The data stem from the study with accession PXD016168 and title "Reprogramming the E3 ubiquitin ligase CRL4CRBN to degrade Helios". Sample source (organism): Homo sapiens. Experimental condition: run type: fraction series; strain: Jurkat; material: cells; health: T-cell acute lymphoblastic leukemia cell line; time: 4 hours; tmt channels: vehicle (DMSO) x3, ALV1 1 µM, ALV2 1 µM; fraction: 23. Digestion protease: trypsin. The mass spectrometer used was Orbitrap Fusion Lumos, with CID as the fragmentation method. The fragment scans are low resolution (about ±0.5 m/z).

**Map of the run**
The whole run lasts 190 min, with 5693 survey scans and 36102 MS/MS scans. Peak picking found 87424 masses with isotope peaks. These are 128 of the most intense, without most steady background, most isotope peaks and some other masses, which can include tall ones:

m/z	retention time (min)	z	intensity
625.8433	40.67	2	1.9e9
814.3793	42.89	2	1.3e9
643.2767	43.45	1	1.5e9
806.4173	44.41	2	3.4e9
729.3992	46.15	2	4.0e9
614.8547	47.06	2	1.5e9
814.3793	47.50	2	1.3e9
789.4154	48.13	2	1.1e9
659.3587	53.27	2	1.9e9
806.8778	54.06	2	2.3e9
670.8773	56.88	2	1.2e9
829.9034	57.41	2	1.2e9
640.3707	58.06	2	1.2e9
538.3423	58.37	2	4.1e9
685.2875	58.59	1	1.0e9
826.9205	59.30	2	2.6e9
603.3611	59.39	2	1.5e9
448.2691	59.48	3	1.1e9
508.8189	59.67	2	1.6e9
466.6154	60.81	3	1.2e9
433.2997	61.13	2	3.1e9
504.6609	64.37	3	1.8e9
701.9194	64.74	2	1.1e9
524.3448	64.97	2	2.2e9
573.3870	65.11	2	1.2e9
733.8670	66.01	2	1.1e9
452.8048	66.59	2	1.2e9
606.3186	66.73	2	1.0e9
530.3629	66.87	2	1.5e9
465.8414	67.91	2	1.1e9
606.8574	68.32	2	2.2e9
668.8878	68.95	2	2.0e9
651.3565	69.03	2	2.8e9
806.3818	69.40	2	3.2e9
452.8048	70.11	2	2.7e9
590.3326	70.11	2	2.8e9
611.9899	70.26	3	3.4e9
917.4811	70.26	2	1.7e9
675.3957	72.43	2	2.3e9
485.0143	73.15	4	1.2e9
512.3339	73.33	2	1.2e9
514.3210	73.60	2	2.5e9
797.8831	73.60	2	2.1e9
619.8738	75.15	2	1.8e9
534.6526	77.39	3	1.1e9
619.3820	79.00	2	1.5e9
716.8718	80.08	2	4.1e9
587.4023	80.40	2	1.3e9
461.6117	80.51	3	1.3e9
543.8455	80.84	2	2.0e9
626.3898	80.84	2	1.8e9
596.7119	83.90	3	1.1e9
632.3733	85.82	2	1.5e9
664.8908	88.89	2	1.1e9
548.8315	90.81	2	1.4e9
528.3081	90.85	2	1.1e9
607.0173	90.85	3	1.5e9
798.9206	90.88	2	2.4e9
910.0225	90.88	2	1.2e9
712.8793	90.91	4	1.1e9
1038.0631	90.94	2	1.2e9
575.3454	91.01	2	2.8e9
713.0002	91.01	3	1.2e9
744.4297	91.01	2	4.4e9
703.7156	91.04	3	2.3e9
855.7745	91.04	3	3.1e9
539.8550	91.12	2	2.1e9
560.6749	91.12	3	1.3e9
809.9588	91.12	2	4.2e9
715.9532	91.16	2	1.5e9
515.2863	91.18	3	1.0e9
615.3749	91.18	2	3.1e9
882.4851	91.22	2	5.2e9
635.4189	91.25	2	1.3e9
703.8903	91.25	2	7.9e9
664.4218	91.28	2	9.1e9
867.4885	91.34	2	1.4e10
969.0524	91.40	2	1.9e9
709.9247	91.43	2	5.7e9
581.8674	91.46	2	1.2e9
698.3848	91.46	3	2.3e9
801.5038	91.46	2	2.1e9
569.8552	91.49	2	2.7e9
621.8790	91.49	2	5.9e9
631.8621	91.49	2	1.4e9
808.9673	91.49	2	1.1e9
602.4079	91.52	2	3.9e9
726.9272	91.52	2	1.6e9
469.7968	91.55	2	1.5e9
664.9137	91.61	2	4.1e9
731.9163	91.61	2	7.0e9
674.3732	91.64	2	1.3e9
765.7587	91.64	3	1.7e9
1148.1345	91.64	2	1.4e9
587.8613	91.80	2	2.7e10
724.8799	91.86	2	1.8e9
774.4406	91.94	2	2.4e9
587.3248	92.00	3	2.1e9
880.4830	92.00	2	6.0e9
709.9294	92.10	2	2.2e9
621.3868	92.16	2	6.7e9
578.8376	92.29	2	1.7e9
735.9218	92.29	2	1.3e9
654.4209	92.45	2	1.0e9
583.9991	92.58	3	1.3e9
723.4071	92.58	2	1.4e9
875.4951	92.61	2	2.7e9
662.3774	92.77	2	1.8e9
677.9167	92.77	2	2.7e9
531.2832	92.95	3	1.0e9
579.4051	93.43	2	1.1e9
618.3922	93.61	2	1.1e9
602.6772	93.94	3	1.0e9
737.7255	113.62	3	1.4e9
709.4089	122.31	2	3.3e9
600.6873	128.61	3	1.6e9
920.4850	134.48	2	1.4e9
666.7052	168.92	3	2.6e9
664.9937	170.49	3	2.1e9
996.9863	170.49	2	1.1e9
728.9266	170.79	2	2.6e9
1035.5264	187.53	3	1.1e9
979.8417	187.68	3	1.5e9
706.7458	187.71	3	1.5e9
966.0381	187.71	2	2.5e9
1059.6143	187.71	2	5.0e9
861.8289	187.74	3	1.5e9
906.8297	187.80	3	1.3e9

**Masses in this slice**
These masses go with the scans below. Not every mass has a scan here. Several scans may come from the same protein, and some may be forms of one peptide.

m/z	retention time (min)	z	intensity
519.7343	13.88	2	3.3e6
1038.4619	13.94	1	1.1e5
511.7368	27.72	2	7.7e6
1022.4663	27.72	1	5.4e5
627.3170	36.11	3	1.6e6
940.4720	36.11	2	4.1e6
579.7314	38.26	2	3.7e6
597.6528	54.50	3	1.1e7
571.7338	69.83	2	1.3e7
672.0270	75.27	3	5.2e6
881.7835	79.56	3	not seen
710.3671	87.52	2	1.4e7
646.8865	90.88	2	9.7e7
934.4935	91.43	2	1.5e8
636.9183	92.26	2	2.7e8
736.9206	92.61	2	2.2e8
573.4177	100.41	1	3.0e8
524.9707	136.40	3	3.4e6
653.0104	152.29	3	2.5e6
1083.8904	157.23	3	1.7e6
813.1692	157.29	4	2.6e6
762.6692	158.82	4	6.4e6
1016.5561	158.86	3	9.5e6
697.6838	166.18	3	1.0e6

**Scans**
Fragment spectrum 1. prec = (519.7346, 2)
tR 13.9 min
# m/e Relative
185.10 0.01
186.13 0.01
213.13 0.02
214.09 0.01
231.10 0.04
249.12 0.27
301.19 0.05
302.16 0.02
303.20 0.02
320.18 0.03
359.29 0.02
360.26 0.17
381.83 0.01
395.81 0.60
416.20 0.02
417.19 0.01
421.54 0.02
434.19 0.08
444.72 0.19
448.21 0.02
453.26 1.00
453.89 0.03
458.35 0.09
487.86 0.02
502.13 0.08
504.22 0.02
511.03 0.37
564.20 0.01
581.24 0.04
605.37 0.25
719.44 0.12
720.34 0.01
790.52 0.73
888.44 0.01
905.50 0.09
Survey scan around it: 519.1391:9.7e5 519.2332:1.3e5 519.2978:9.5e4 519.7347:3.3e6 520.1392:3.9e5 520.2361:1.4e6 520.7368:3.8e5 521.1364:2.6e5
Peptide: (tmt)-EVM(ox)NADD
Confidence: 0.99
Source protein: SNW domain-containing protein 1 (SNW1, Q13573)
Fragment matches: 249.12: y2 | 320.18: y3 | 434.19: y4 | 581.24: y5 | 359.29: b1 | 458.35: b2 | 605.37: b3 | 719.44: b4 | 790.52: b5 | 905.50: b6 | 231.10: y2-H2O | 416.20: y4-H2O | 511.03: precursor-H2O^2 | 720.34: b4 13C

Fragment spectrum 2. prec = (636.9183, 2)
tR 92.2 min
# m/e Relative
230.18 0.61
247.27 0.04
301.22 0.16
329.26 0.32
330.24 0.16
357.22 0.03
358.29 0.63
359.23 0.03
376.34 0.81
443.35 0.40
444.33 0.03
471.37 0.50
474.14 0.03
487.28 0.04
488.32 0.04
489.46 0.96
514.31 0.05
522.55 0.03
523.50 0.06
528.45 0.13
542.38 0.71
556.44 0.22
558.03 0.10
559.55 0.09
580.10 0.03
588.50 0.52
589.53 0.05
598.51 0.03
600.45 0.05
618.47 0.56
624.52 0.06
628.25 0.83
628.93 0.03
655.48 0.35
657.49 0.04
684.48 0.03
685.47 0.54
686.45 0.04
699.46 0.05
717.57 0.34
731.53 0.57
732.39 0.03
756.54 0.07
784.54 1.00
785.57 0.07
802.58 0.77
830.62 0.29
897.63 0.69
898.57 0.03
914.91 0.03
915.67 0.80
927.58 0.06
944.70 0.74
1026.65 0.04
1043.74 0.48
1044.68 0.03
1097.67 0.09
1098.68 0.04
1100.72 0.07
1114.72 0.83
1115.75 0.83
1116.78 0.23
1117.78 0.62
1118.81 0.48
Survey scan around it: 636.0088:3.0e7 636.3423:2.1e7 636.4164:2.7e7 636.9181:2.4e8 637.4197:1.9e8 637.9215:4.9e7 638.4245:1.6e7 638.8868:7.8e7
Peptide: (tmt)-QLAIELK(tmt)
Confidence: 0.99
Source protein: Serine/threonine-protein kinase N1 (PKN1, Q16512)
Fragment matches: 376.34: y1 | 489.46: y2 | 618.47: y3 | 731.53: y4 | 802.58: y5 | 915.67: y6 | 358.29: b1 | 471.37: b2 | 542.38: b3 | 655.48: b4 | 784.54: b5 | 897.63: b6 | 600.45: y3-H2O | 443.35: a2 | 756.54: a5 | 628.25: precursor-H2O^2 | 732.39: y4 13C

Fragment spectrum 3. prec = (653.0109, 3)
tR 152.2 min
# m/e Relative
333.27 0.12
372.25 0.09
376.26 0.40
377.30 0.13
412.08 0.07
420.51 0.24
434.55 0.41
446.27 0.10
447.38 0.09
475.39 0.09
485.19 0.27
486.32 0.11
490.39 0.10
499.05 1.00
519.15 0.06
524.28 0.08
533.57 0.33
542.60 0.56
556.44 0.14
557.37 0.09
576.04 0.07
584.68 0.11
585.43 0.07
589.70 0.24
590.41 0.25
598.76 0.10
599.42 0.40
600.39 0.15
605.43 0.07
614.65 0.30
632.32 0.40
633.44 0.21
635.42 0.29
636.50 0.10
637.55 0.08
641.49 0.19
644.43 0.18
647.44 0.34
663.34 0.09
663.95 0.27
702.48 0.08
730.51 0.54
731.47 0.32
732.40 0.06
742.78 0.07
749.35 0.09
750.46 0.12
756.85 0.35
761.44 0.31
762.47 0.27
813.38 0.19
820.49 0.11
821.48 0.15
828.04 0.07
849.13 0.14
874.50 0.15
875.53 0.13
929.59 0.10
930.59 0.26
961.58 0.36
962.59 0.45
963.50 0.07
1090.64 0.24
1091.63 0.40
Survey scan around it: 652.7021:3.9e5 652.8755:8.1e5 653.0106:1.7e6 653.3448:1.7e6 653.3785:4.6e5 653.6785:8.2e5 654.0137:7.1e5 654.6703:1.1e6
Peptide: (tmt)-ALANMHESLEWLASR
Confidence: 0.99
Source protein: Exocyst complex component 4 (EXOC4, Q96A65)
Fragment matches: 333.27: y3 | 446.27: y4 | 632.32: y5 | 761.44: y6 | 874.50: y7 | 961.58: y8 | 1090.64: y9 | 614.65: y10^2 | 599.42: b4 | 730.51: b5 | 434.55: b6^2 | 499.05: b7^2 | 542.60: b8^2 | 598.76: b9^2 | 663.34: b10^2 | 756.85: b11^2 | 605.43: y10-H2O^2 | 702.48: a5 | 647.44: precursor-H2O^3 | 600.39: b4 13C | 633.44: y5 13C | 731.47: b5 13C

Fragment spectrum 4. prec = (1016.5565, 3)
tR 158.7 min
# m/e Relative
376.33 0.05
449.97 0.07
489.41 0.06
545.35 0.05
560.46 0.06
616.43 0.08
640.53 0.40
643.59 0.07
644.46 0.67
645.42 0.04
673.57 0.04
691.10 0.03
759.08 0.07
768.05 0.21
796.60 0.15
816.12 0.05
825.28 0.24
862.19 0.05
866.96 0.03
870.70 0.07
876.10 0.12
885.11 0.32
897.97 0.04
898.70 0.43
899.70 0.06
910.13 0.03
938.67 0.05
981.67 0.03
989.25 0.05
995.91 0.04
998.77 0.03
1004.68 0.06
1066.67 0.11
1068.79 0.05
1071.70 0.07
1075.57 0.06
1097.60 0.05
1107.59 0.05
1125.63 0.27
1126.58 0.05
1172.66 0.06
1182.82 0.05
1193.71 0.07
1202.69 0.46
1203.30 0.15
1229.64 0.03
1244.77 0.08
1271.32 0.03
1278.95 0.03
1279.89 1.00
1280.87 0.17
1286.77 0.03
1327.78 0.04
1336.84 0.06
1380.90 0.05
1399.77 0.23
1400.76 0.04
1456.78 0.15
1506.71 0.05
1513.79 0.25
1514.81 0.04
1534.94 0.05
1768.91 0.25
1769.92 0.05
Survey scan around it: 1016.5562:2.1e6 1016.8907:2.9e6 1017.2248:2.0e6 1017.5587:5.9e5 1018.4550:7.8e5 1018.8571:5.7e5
Peptide: (tmt)-GSGGGVPGGSETGGLGGPGTPGGGLPQLALK(tmt)
Confidence: 0.99
Source protein: Peroxisomal membrane protein 11B (PEX11B, O96011)
Fragment matches: 376.33: y1 | 489.41: y2 | 560.46: y3 | 673.57: y4 | 898.70: y6 | 449.97: y6^2 | 1068.79: y8 | 1182.82: y10 | 1279.89: y11 | 640.53: y11^2 | 1380.90: y12 | 691.10: y12^2 | 1534.94: y14 | 768.05: y14^2 | 796.60: y15^2 | 825.28: y16^2 | 910.13: y18^2 | 938.67: y19^2 | 989.25: y20^2 | 1202.69: y25^2 | 545.35: b5 | 644.46: b6 | 1071.70: b11 | 1172.66: b12 | 1229.64: b13 | 1286.77: b14 | 1399.77: b15 | 1456.78: b16 | 1513.79: b17 | 1768.91: b20 | 885.11: b20^2 | 1075.57: b25^2 | 1244.77: b28^2 | 1336.84: b30^2 | 816.12: y16-H2O^2 | 1193.71: y25-H2O^2 | 876.10: b20-H2O^2 | 981.67: b23-H2O^2 | 1066.67: b25-H2O^2 | 1271.32: b29-H2O^2 | 1327.78: b30-H2O^2 | 616.43: a6 | 1125.63: y23^2 or y9 | 645.42: b6 13C | 899.70: y6 13C | 1400.76: b15 13C | 1514.81: b17 13C | 1769.92: b20 13C

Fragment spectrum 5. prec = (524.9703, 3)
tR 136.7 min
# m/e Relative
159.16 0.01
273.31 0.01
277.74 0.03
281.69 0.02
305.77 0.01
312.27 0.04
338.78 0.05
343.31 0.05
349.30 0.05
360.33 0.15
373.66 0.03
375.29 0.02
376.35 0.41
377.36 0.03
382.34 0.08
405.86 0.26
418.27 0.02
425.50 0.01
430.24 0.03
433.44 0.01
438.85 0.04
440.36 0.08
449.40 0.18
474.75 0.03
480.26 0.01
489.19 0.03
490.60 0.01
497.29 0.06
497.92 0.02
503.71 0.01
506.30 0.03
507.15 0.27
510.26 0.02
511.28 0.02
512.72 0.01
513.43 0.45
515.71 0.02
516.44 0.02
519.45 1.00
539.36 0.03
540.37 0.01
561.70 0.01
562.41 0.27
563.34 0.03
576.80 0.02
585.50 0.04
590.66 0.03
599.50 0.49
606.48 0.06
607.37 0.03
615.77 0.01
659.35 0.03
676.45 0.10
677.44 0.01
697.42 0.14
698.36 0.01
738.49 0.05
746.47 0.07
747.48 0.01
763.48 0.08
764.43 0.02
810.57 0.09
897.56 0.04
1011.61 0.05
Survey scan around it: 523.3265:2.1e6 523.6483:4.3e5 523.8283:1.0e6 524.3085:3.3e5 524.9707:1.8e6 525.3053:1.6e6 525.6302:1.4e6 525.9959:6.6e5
Peptide: (tmt)-IPPC(cam)ISNWK(tmt)
Confidence: 0.99
Source protein: SNW domain-containing protein 1 (SNW1, Q13573)
Fragment matches: 376.35: y1 | 562.41: y2 | 676.45: y3 | 338.78: y3^2 | 763.48: y4 | 382.34: y4^2 | 438.85: y5^2 | 343.31: b1 | 440.36: b2 | 697.42: b4 | 349.30: b4^2 | 810.57: b5 | 405.86: b5^2 | 897.56: b6 | 449.40: b6^2 | 1011.61: b7 | 506.30: b7^2 | 599.50: b8^2 | 746.47: y4-NH3 | 497.29: b7-H2O^2 | 377.36: y1 13C | 563.34: y2 13C | 677.44: y3 13C | 698.36: b4 13C | 747.48: y4-NH3 13C | 764.43: y4 13C

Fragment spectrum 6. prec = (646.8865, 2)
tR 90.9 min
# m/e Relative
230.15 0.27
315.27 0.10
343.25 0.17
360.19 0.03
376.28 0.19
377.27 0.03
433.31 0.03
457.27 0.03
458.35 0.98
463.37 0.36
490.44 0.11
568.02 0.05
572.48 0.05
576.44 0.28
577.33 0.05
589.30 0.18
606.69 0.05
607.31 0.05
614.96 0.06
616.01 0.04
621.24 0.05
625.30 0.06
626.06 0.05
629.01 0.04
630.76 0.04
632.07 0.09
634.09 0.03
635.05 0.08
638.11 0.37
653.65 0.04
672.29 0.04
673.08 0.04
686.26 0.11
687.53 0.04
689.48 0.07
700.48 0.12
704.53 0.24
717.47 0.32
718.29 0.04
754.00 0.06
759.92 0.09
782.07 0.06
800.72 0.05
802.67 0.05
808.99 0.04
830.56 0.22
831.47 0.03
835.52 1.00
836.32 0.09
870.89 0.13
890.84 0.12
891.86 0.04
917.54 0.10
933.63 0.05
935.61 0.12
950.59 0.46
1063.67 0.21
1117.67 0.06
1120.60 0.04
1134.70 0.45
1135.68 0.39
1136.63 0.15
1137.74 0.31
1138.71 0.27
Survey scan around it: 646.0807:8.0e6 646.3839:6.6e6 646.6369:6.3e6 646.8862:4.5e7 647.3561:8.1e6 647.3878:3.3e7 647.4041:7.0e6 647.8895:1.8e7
Peptide: (tmt)-LDMQLSK(tmt)
Confidence: 0.99
Source protein: XIAP-associated factor 1 (XAF1, Q6GPH4)
Fragment matches: 376.28: y1 | 463.37: y2 | 576.44: y3 | 704.53: y4 | 835.52: y5 | 950.59: y6 | 343.25: b1 | 458.35: b2 | 589.30: b3 | 717.47: b4 | 830.56: b5 | 917.54: b6 | 687.53: y4-NH3 | 933.63: y6-NH3 | 700.48: b4-NH3 | 315.27: a1 | 689.48: a4 | 638.11: precursor-H2O^2 | 377.27: y1 13C | 577.33: y3 13C | 718.29: b4 13C | 831.47: b5 13C | 836.32: y5 13C

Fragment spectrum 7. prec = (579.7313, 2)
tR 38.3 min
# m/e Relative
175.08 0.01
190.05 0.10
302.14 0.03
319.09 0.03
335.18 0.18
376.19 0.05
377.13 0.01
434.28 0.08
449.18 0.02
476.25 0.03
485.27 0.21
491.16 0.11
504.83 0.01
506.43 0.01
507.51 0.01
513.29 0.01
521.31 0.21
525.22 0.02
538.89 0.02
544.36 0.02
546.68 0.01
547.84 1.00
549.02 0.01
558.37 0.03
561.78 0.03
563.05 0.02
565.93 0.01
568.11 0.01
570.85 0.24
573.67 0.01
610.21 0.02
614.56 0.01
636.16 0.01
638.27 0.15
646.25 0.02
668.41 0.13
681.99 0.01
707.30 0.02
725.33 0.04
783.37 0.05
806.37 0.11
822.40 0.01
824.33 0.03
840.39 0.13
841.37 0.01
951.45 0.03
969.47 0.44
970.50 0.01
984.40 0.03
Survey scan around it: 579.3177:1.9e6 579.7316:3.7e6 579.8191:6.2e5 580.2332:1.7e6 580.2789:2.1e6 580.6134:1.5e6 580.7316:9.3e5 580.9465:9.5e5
Peptide: (ac)-M(ox)EGDFSVC(cam)R
Confidence: 0.99
Source protein: XIAP-associated factor 1 (XAF1, Q6GPH4)
Fragment matches: 335.18: y2 | 434.28: y3 | 521.31: y4 | 668.41: y5 | 783.37: y6 | 840.39: y7 | 969.47: y8 | 485.27: y8^2 | 190.05: b1 | 319.09: b2 | 376.19: b3 | 491.16: b4 | 638.27: b5 | 725.33: b6 | 824.33: b7 | 984.40: b8 | 951.45: y8-H2O | 476.25: y8-H2O^2 | 302.14: b2-NH3 | 707.30: b6-H2O | 806.37: b7-H2O | 610.21: a5 | 570.85: precursor-H2O^2 | 377.13: b3 13C | 841.37: y7 13C | 970.50: y8 13C

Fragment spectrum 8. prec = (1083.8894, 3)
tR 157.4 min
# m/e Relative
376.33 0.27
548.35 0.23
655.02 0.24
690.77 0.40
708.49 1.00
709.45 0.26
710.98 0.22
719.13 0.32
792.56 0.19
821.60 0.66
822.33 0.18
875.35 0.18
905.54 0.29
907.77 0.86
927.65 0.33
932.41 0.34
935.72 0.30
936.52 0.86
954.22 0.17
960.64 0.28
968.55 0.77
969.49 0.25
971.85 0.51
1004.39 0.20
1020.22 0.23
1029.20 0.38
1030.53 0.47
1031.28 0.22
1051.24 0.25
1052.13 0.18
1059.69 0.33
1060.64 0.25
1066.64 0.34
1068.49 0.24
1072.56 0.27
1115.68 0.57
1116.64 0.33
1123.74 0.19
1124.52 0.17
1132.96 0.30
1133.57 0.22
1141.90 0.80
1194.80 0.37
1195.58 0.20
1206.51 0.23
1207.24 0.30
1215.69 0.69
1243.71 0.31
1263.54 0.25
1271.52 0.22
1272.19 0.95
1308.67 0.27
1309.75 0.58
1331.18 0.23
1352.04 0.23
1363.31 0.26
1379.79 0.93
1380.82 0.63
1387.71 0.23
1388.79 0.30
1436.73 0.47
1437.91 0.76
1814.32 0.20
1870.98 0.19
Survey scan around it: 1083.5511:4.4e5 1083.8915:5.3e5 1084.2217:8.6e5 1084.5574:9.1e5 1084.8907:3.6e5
Peptide: (tmt)-HTGPGILSMANAGPNTNGSQFFIC(cam)TAK(tmt)
Confidence: 0.99
Source protein: Peptidyl-prolyl cis-trans isomerase A (PPIA, P62937)
Fragment matches: 376.33: y1 | 548.35: y3 | 708.49: y4 | 821.60: y5 | 968.55: y6 | 1115.68: y7 | 1243.71: y8 | 1387.71: y10 | 907.77: y14^2 | 1870.98: y15 | 971.85: y16^2 | 1363.31: y24^2 | 792.56: b6 | 905.54: b7 | 1123.74: b9 | 1194.80: b10 | 1308.67: b11 | 655.02: b11^2 | 1379.79: b12 | 690.77: b12^2 | 1436.73: b13 | 719.13: b13^2 | 875.35: b16^2 | 932.41: b17^2 | 960.64: b18^2 | 1004.39: b19^2 | 1068.49: b20^2 | 1141.90: b21^2 | 1271.52: b23^2 | 1352.04: b24^2 | 1437.91: b26^2 | 1132.96: b21-H2O^2 or b21-NH3^2 | 1206.51: b22-H2O^2 or b22-NH3^2 | 709.45: y4 13C | 969.49: y6 13C | 1116.64: y7 13C | 1380.82: b12 13C

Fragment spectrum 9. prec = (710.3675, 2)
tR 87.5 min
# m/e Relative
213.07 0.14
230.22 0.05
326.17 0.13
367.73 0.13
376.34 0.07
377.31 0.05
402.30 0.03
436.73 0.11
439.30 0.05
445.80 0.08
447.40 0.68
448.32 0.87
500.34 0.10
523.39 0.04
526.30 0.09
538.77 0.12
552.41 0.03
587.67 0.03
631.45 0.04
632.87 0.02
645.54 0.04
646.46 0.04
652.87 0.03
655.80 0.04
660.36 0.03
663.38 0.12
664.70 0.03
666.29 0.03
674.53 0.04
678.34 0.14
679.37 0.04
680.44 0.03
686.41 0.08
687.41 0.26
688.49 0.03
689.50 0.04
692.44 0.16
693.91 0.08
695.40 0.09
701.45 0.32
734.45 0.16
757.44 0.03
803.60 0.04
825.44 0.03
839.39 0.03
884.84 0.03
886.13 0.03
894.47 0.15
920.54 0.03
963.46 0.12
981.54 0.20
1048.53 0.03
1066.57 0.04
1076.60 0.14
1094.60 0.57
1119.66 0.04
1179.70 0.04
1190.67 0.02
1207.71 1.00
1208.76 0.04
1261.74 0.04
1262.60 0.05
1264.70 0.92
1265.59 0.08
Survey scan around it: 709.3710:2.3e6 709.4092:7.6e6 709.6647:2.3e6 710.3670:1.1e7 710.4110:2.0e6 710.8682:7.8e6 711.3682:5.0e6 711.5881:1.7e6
Peptide: (tmt)-AAQYAC(cam)SLLGH
Confidence: 0.99
Source protein: Peroxisomal membrane protein 11B (PEX11B, O96011)
Fragment matches: 213.07: y2 | 326.17: y3 | 439.30: y4 | 526.30: y5 | 686.41: y6 | 757.44: y7 | 920.54: y8 | 1048.53: y9 | 1119.66: y10 | 500.34: b3 | 663.38: b4 | 734.45: b5 | 894.47: b6 | 981.54: b7 | 1094.60: b8 | 1207.71: b9 | 1264.70: b10 | 963.46: b7-H2O | 1076.60: b8-H2O | 1190.67: b9-NH3 | 1066.57: a8 | 1179.70: a9 | 701.45: precursor-H2O^2 | 1208.76: b9 13C | 1265.59: b10 13C

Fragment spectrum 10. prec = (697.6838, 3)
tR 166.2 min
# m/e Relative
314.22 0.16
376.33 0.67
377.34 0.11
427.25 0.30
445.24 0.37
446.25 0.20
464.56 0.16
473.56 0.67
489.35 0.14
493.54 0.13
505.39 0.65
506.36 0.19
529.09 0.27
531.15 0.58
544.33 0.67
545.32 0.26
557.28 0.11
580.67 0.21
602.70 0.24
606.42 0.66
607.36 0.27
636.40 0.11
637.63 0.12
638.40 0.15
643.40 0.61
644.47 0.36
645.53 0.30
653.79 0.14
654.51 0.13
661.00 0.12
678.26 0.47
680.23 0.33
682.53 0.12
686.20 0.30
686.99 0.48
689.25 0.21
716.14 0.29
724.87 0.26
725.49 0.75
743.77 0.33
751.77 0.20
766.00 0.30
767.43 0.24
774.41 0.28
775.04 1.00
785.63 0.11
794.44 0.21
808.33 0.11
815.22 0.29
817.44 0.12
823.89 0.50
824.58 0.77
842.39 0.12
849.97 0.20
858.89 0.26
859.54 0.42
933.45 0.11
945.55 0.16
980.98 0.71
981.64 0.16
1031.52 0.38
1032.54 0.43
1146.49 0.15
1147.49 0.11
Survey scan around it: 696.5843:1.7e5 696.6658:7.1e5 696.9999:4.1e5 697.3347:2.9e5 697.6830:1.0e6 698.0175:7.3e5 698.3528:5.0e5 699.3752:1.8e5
Peptide: (ac)-SDSLVVC(cam)EVDPELTEK(tmt)
Confidence: 0.99
Source protein: Glia maturation factor gamma (GMFG, O60234)
Fragment matches: 376.33: y1 | 505.39: y2 | 606.42: y3 | 945.55: y6 | 473.56: y6^2 | 580.67: y8^2 | 724.87: y10^2 | 774.41: y11^2 | 823.89: y12^2 | 981.64: y15^2 | 445.24: b4 | 544.33: b5 | 643.40: b6 | 1031.52: b9 | 1146.49: b10 | 686.99: b12^2 | 743.77: b13^2 | 314.22: b3-H2O | 427.25: b4-H2O | 377.34: y1 13C | 506.36: y2 13C | 545.32: b5 13C | 607.36: y3 13C | 1147.49: b10 13C

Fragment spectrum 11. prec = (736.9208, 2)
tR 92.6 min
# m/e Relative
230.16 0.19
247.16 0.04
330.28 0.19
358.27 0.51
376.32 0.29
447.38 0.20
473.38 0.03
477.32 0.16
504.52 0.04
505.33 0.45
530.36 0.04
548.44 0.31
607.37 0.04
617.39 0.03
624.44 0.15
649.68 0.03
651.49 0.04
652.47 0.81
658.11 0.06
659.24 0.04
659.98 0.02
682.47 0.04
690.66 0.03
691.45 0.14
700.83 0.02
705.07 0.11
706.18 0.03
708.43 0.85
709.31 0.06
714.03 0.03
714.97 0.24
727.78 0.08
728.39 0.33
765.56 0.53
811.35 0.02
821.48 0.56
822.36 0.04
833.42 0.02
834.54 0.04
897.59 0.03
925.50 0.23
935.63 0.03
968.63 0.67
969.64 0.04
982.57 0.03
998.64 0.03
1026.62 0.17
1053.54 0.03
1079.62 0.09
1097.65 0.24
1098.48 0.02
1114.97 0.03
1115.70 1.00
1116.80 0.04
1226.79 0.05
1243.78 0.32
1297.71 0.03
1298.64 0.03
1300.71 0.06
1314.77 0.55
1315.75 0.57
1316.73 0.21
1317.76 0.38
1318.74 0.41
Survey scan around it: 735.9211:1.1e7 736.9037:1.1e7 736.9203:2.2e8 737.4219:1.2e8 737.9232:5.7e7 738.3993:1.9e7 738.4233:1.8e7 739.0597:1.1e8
Compared with scan 8, the neutral mass is about 1776.82 Da lighter. The peaks in common include scan 8's y1, y3, y4, y5, y6 and y7.
Peptide: (tmt)-QFFIC(cam)TAK(tmt)
Confidence: 0.99
Source protein: Peptidyl-prolyl cis-trans isomerase A (PPIA, P62937) (or a close relative)
Fragment matches: 376.32: y1 | 447.38: y2 | 548.44: y3 | 708.43: y4 | 821.48: y5 | 968.63: y6 | 1115.70: y7 | 358.27: b1 | 505.33: b2 | 652.47: b3 | 765.56: b4 | 925.50: b5 | 1026.62: b6 | 1097.65: b7 | 530.36: y3-H2O | 691.45: y4-NH3 | 1079.62: b7-H2O | 330.28: a1 | 477.32: a2 | 624.44: a3 | 897.59: a5 | 998.64: a6 | 728.39: precursor-H2O^2 | 709.31: y4 13C | 822.36: y5 13C | 969.64: y6 13C | 1098.48: b7 13C | 1116.80: y7 13C

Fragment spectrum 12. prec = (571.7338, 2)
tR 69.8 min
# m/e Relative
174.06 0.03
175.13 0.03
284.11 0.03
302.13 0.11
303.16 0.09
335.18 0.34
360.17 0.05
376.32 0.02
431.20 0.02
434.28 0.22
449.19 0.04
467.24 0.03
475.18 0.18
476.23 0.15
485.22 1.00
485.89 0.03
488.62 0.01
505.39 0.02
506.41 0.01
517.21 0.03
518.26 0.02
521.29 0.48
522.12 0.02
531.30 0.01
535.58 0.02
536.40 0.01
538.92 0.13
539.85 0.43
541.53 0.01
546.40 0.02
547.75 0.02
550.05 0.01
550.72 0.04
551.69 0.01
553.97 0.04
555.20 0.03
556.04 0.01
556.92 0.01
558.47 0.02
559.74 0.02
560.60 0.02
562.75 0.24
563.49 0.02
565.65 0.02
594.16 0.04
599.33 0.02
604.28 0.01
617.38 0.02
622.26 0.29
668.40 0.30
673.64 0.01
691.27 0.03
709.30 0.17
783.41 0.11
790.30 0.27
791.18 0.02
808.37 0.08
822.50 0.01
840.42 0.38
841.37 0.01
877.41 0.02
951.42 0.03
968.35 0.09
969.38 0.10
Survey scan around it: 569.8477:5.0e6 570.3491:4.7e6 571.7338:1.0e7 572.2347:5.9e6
Compared with scan 7, this peptide measures about 16.00 Da lighter. Shared peaks include scan 7's y2, y3, y4, y5, y6, y7, y8 and y8^2. Shifted by that mass: scan 7's b1 to 174.06, b2 to 303.16, b3 to 360.17, b4 to 475.18, b5 to 622.26.
Peptide: (ac)-MEGDFSVC(cam)R
Confidence: 0.99
Source protein: XIAP-associated factor 1 (XAF1, Q6GPH4)
Fragment matches: 175.13: y1 | 335.18: y2 | 434.28: y3 | 521.29: y4 | 668.40: y5 | 783.41: y6 | 840.42: y7 | 969.38: y8 | 485.22: y8^2 | 174.06: b1 | 303.16: b2 | 360.17: b3 | 475.18: b4 | 622.26: b5 | 709.30: b6 | 808.37: b7 | 968.35: b8 | 951.42: y8-H2O | 691.27: b6-H2O | 790.30: b7-H2O | 562.75: precursor-H2O^2 | 522.12: y4 13C | 791.18: b7-H2O 13C | 841.37: y7 13C

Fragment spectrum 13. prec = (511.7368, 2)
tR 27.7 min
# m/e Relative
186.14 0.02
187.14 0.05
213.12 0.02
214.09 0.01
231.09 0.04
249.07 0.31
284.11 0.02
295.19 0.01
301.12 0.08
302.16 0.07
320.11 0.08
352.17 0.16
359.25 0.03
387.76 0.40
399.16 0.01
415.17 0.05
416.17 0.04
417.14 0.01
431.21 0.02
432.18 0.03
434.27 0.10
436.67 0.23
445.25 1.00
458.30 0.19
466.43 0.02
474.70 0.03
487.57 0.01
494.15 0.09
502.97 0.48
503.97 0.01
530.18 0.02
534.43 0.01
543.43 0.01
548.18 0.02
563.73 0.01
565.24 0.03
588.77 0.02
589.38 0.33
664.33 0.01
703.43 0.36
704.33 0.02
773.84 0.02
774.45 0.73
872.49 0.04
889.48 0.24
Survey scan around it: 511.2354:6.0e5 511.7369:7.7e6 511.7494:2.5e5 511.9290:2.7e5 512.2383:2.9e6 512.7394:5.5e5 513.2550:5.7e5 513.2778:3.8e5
Compared with scan 1, this peptide measures about 16.00 Da lighter. Recurring here: scan 1's b1, b2, y2, y3 and y4. Moved by the same mass: that scan's b3 to 589.38, b4 to 703.43, b5 to 774.45, b6 to 889.48, y5 to 565.24.
Peptide: (tmt)-EVMNADD
Confidence: 0.99
Source protein: SNW domain-containing protein 1 (SNW1, Q13573)
Fragment matches: 249.07: y2 | 320.11: y3 | 434.27: y4 | 565.24: y5 | 359.25: b1 | 458.30: b2 | 589.38: b3 | 703.43: b4 | 774.45: b5 | 889.48: b6 | 231.09: y2-H2O | 548.18: y5-NH3 | 872.49: b6-NH3 | 502.97: precursor-H2O^2 | 704.33: b4 13C

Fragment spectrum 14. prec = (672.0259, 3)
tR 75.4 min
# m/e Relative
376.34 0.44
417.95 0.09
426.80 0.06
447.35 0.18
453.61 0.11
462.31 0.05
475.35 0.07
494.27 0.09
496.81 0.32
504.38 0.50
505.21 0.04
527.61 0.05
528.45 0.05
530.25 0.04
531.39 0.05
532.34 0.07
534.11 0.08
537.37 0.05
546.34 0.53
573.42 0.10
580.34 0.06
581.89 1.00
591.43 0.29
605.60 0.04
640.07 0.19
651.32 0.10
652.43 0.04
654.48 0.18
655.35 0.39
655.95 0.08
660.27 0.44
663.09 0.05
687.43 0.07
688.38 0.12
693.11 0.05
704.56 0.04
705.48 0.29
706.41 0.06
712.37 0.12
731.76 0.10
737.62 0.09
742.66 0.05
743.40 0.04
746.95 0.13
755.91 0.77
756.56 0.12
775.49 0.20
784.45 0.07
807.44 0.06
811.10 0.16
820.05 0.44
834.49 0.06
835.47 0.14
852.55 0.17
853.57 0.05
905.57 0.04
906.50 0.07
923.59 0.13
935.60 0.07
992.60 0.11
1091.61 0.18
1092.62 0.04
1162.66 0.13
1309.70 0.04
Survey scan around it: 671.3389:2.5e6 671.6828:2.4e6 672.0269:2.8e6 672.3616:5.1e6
Peptide: (tmt)-YTPSQ(deam)QGVAFNSGAK(tmt)
Confidence: 0.80
Also possible: (tmt)-YTPSQQ(deam)GVAFNSGAK(tmt) - 0.15
The peaks do not settle the modification site.
Source protein: SNW domain-containing protein 1 (SNW1, Q13573)
Fragment matches (top candidate): 376.34: y1 | 447.35: y2 | 504.38: y3 | 705.48: y5 | 852.55: y6 | 426.80: y6^2 | 923.59: y7 | 462.31: y7^2 | 494.27: b2 | 807.44: b5 | 935.60: b6 | 992.60: b7 | 496.81: b7^2 | 1091.61: b8 | 546.34: b8^2 | 1162.66: b9 | 581.89: b9^2 | 1309.70: b10 | 655.35: b10^2 | 755.91: b12^2 | 784.45: b13^2 | 820.05: b14^2 | 687.43: y5-H2O | 688.38: y5-NH3 | 834.49: y6-H2O | 835.47: y6-NH3 | 905.57: y7-H2O | 906.50: y7-NH3 | 531.39: y9-H2O^2 | 537.37: b8-H2O^2 | 746.95: b12-H2O^2 | 775.49: b13-H2O^2 | 811.10: b14-H2O^2 | 573.42: b3-H2O or y4-H2O | 591.43: y4 or b3 | 712.37: b11^2 or y12^2 | 505.21: y3 13C | 706.41: y5 13C | 853.57: y6 13C | 1092.62: b8 13C

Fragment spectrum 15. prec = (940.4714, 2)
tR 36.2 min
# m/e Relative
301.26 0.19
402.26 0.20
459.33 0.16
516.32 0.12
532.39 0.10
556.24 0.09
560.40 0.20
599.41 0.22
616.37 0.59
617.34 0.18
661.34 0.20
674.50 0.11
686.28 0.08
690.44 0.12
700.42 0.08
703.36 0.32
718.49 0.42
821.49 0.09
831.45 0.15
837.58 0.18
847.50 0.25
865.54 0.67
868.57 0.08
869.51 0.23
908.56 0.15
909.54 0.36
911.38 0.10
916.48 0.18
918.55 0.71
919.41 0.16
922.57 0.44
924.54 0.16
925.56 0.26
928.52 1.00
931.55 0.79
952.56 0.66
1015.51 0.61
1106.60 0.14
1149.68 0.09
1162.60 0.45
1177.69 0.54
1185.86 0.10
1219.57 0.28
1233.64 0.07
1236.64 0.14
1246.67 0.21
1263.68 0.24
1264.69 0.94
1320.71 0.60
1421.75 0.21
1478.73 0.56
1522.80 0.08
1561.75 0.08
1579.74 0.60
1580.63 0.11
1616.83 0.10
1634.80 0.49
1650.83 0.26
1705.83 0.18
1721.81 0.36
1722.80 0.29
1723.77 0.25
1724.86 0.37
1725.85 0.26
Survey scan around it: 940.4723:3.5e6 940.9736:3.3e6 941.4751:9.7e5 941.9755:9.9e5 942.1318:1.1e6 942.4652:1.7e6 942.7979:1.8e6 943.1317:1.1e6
Peptide: (tmt)-ATGTGTFSPGASPGSEAR
Confidence: 0.99
Source protein: Serine/threonine-protein kinase N1 (PKN1, Q16512)
Fragment matches: 616.37: y6 | 703.36: y7 | 831.45: y9 | 928.52: y10 | 1015.51: y11 | 1162.60: y12 | 1263.68: y13 | 1320.71: y14 | 1421.75: y15 | 1478.73: y16 | 1579.74: y17 | 301.26: b1 | 402.26: b2 | 459.33: b3 | 560.40: b4 | 718.49: b6 | 865.54: b7 | 952.56: b8 | 1106.60: b10 | 1177.69: b11 | 1264.69: b12 | 1634.80: b16 | 1705.83: b17 | 686.28: y7-NH3 | 911.38: y10-NH3 | 1561.75: y17-H2O | 599.41: b5-H2O | 700.42: b6-H2O | 847.50: b7-H2O | 1616.83: b16-H2O | 532.39: a4 | 690.44: a6 | 837.58: a7 | 924.54: a8 | 1149.68: a11 | 1246.67: b12-H2O or y13-NH3 | 931.55: precursor-H2O^2 | 1580.63: y17 13C

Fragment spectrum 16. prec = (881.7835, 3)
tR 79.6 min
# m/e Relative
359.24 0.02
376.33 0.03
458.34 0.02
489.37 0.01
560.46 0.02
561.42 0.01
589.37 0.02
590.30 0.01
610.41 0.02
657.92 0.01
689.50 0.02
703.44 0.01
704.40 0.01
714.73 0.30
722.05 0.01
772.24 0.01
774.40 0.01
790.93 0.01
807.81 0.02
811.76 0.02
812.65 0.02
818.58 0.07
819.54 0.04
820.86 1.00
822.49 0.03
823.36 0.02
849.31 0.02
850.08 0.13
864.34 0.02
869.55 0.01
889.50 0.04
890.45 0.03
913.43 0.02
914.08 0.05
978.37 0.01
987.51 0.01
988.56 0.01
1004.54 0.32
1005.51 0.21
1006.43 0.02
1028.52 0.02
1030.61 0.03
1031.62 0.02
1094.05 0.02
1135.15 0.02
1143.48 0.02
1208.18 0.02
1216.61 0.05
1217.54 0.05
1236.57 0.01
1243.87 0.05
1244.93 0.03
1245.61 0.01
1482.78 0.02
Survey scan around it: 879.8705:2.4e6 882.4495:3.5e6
Peptide: (tmt)-EVMNADDPDLQRPDEEAIK(tmt)
Confidence: 0.99
Source protein: SNW domain-containing protein 1 (SNW1, Q13573)
Fragment matches: 376.33: y1 | 818.58: y5 | 1030.61: y7 | 714.73: y10^2 | 820.86: y12^2 | 1143.48: y18^2 | 458.34: b2 | 889.50: b6 | 1004.54: b7 | 1216.61: b9 | 913.43: b14^2 | 819.54: y5 13C | 890.45: b6 13C | 1005.51: b7 13C | 1031.62: y7 13C | 1217.54: b9 13C

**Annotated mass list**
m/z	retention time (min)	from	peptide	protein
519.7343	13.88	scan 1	(tmt)-EVM(ox)NADD	SNW1
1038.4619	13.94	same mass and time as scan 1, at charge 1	(tmt)-EVM(ox)NADD	SNW1
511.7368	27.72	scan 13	(tmt)-EVMNADD	SNW1
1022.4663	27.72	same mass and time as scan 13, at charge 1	(tmt)-EVMNADD	SNW1
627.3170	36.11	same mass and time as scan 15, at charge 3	(tmt)-ATGTGTFSPGASPGSEAR	PKN1
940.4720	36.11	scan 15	(tmt)-ATGTGTFSPGASPGSEAR	PKN1
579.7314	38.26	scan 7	(ac)-M(ox)EGDFSVC(cam)R	XAF1
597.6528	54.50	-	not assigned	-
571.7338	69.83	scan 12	(ac)-MEGDFSVC(cam)R	XAF1
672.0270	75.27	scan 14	(tmt)-YTPSQ(deam)QGVAFNSGAK(tmt) (site uncertain)	SNW1
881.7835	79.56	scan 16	(tmt)-EVMNADDPDLQRPDEEAIK(tmt)	SNW1
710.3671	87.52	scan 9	(tmt)-AAQYAC(cam)SLLGH	PEX11B
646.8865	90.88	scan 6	(tmt)-LDMQLSK(tmt)	XAF1
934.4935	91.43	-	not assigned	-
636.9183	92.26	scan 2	(tmt)-QLAIELK(tmt)	PKN1
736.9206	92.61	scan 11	(tmt)-QFFIC(cam)TAK(tmt)	PPIA (or a close relative)
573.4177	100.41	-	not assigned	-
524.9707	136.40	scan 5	(tmt)-IPPC(cam)ISNWK(tmt)	SNW1
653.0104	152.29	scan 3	(tmt)-ALANMHESLEWLASR	EXOC4
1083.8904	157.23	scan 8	(tmt)-HTGPGILSMANAGPNTNGSQFFIC(cam)TAK(tmt)	PPIA
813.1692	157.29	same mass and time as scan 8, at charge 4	(tmt)-HTGPGILSMANAGPNTNGSQFFIC(cam)TAK(tmt)	PPIA
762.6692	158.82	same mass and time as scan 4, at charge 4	(tmt)-GSGGGVPGGSETGGLGGPGTPGGGLPQLALK(tmt)	PEX11B
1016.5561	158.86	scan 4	(tmt)-GSGGGVPGGSETGGLGGPGTPGGGLPQLALK(tmt)	PEX11B
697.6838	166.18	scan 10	(ac)-SDSLVVC(cam)EVDPELTEK(tmt)	GMFG

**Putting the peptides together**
- Scans 1, 5, 13, 14 and 16: 4 peptides of SNW domain-containing protein 1 (SNW1, Q13573). These scans cover residues 123-141, 179-193 and 247-255 of its 536 residues.
- Scans 2 and 15: 2 peptides of Serine/threonine-protein kinase N1 (PKN1, Q16512). These scans cover residues 134-140 and 526-543 of its 942 residues.
- Scans 4 and 9: 2 peptides of Peroxisomal membrane protein 11B (PEX11B, O96011). These scans cover residues 20-30 and 159-189 of its 259 residues.
- Scans 6, 7 and 12: 2 peptides of XIAP-associated factor 1 (XAF1, Q6GPH4). These scans cover residues 1-9 and 91-97 of its 301 residues.
- Scans 8 and 11: 2 peptides of Peptidyl-prolyl cis-trans isomerase A (PPIA, P62937). These scans cover residues 92-118 of its 165 residues. 1 of the peptides could also come from a close relative.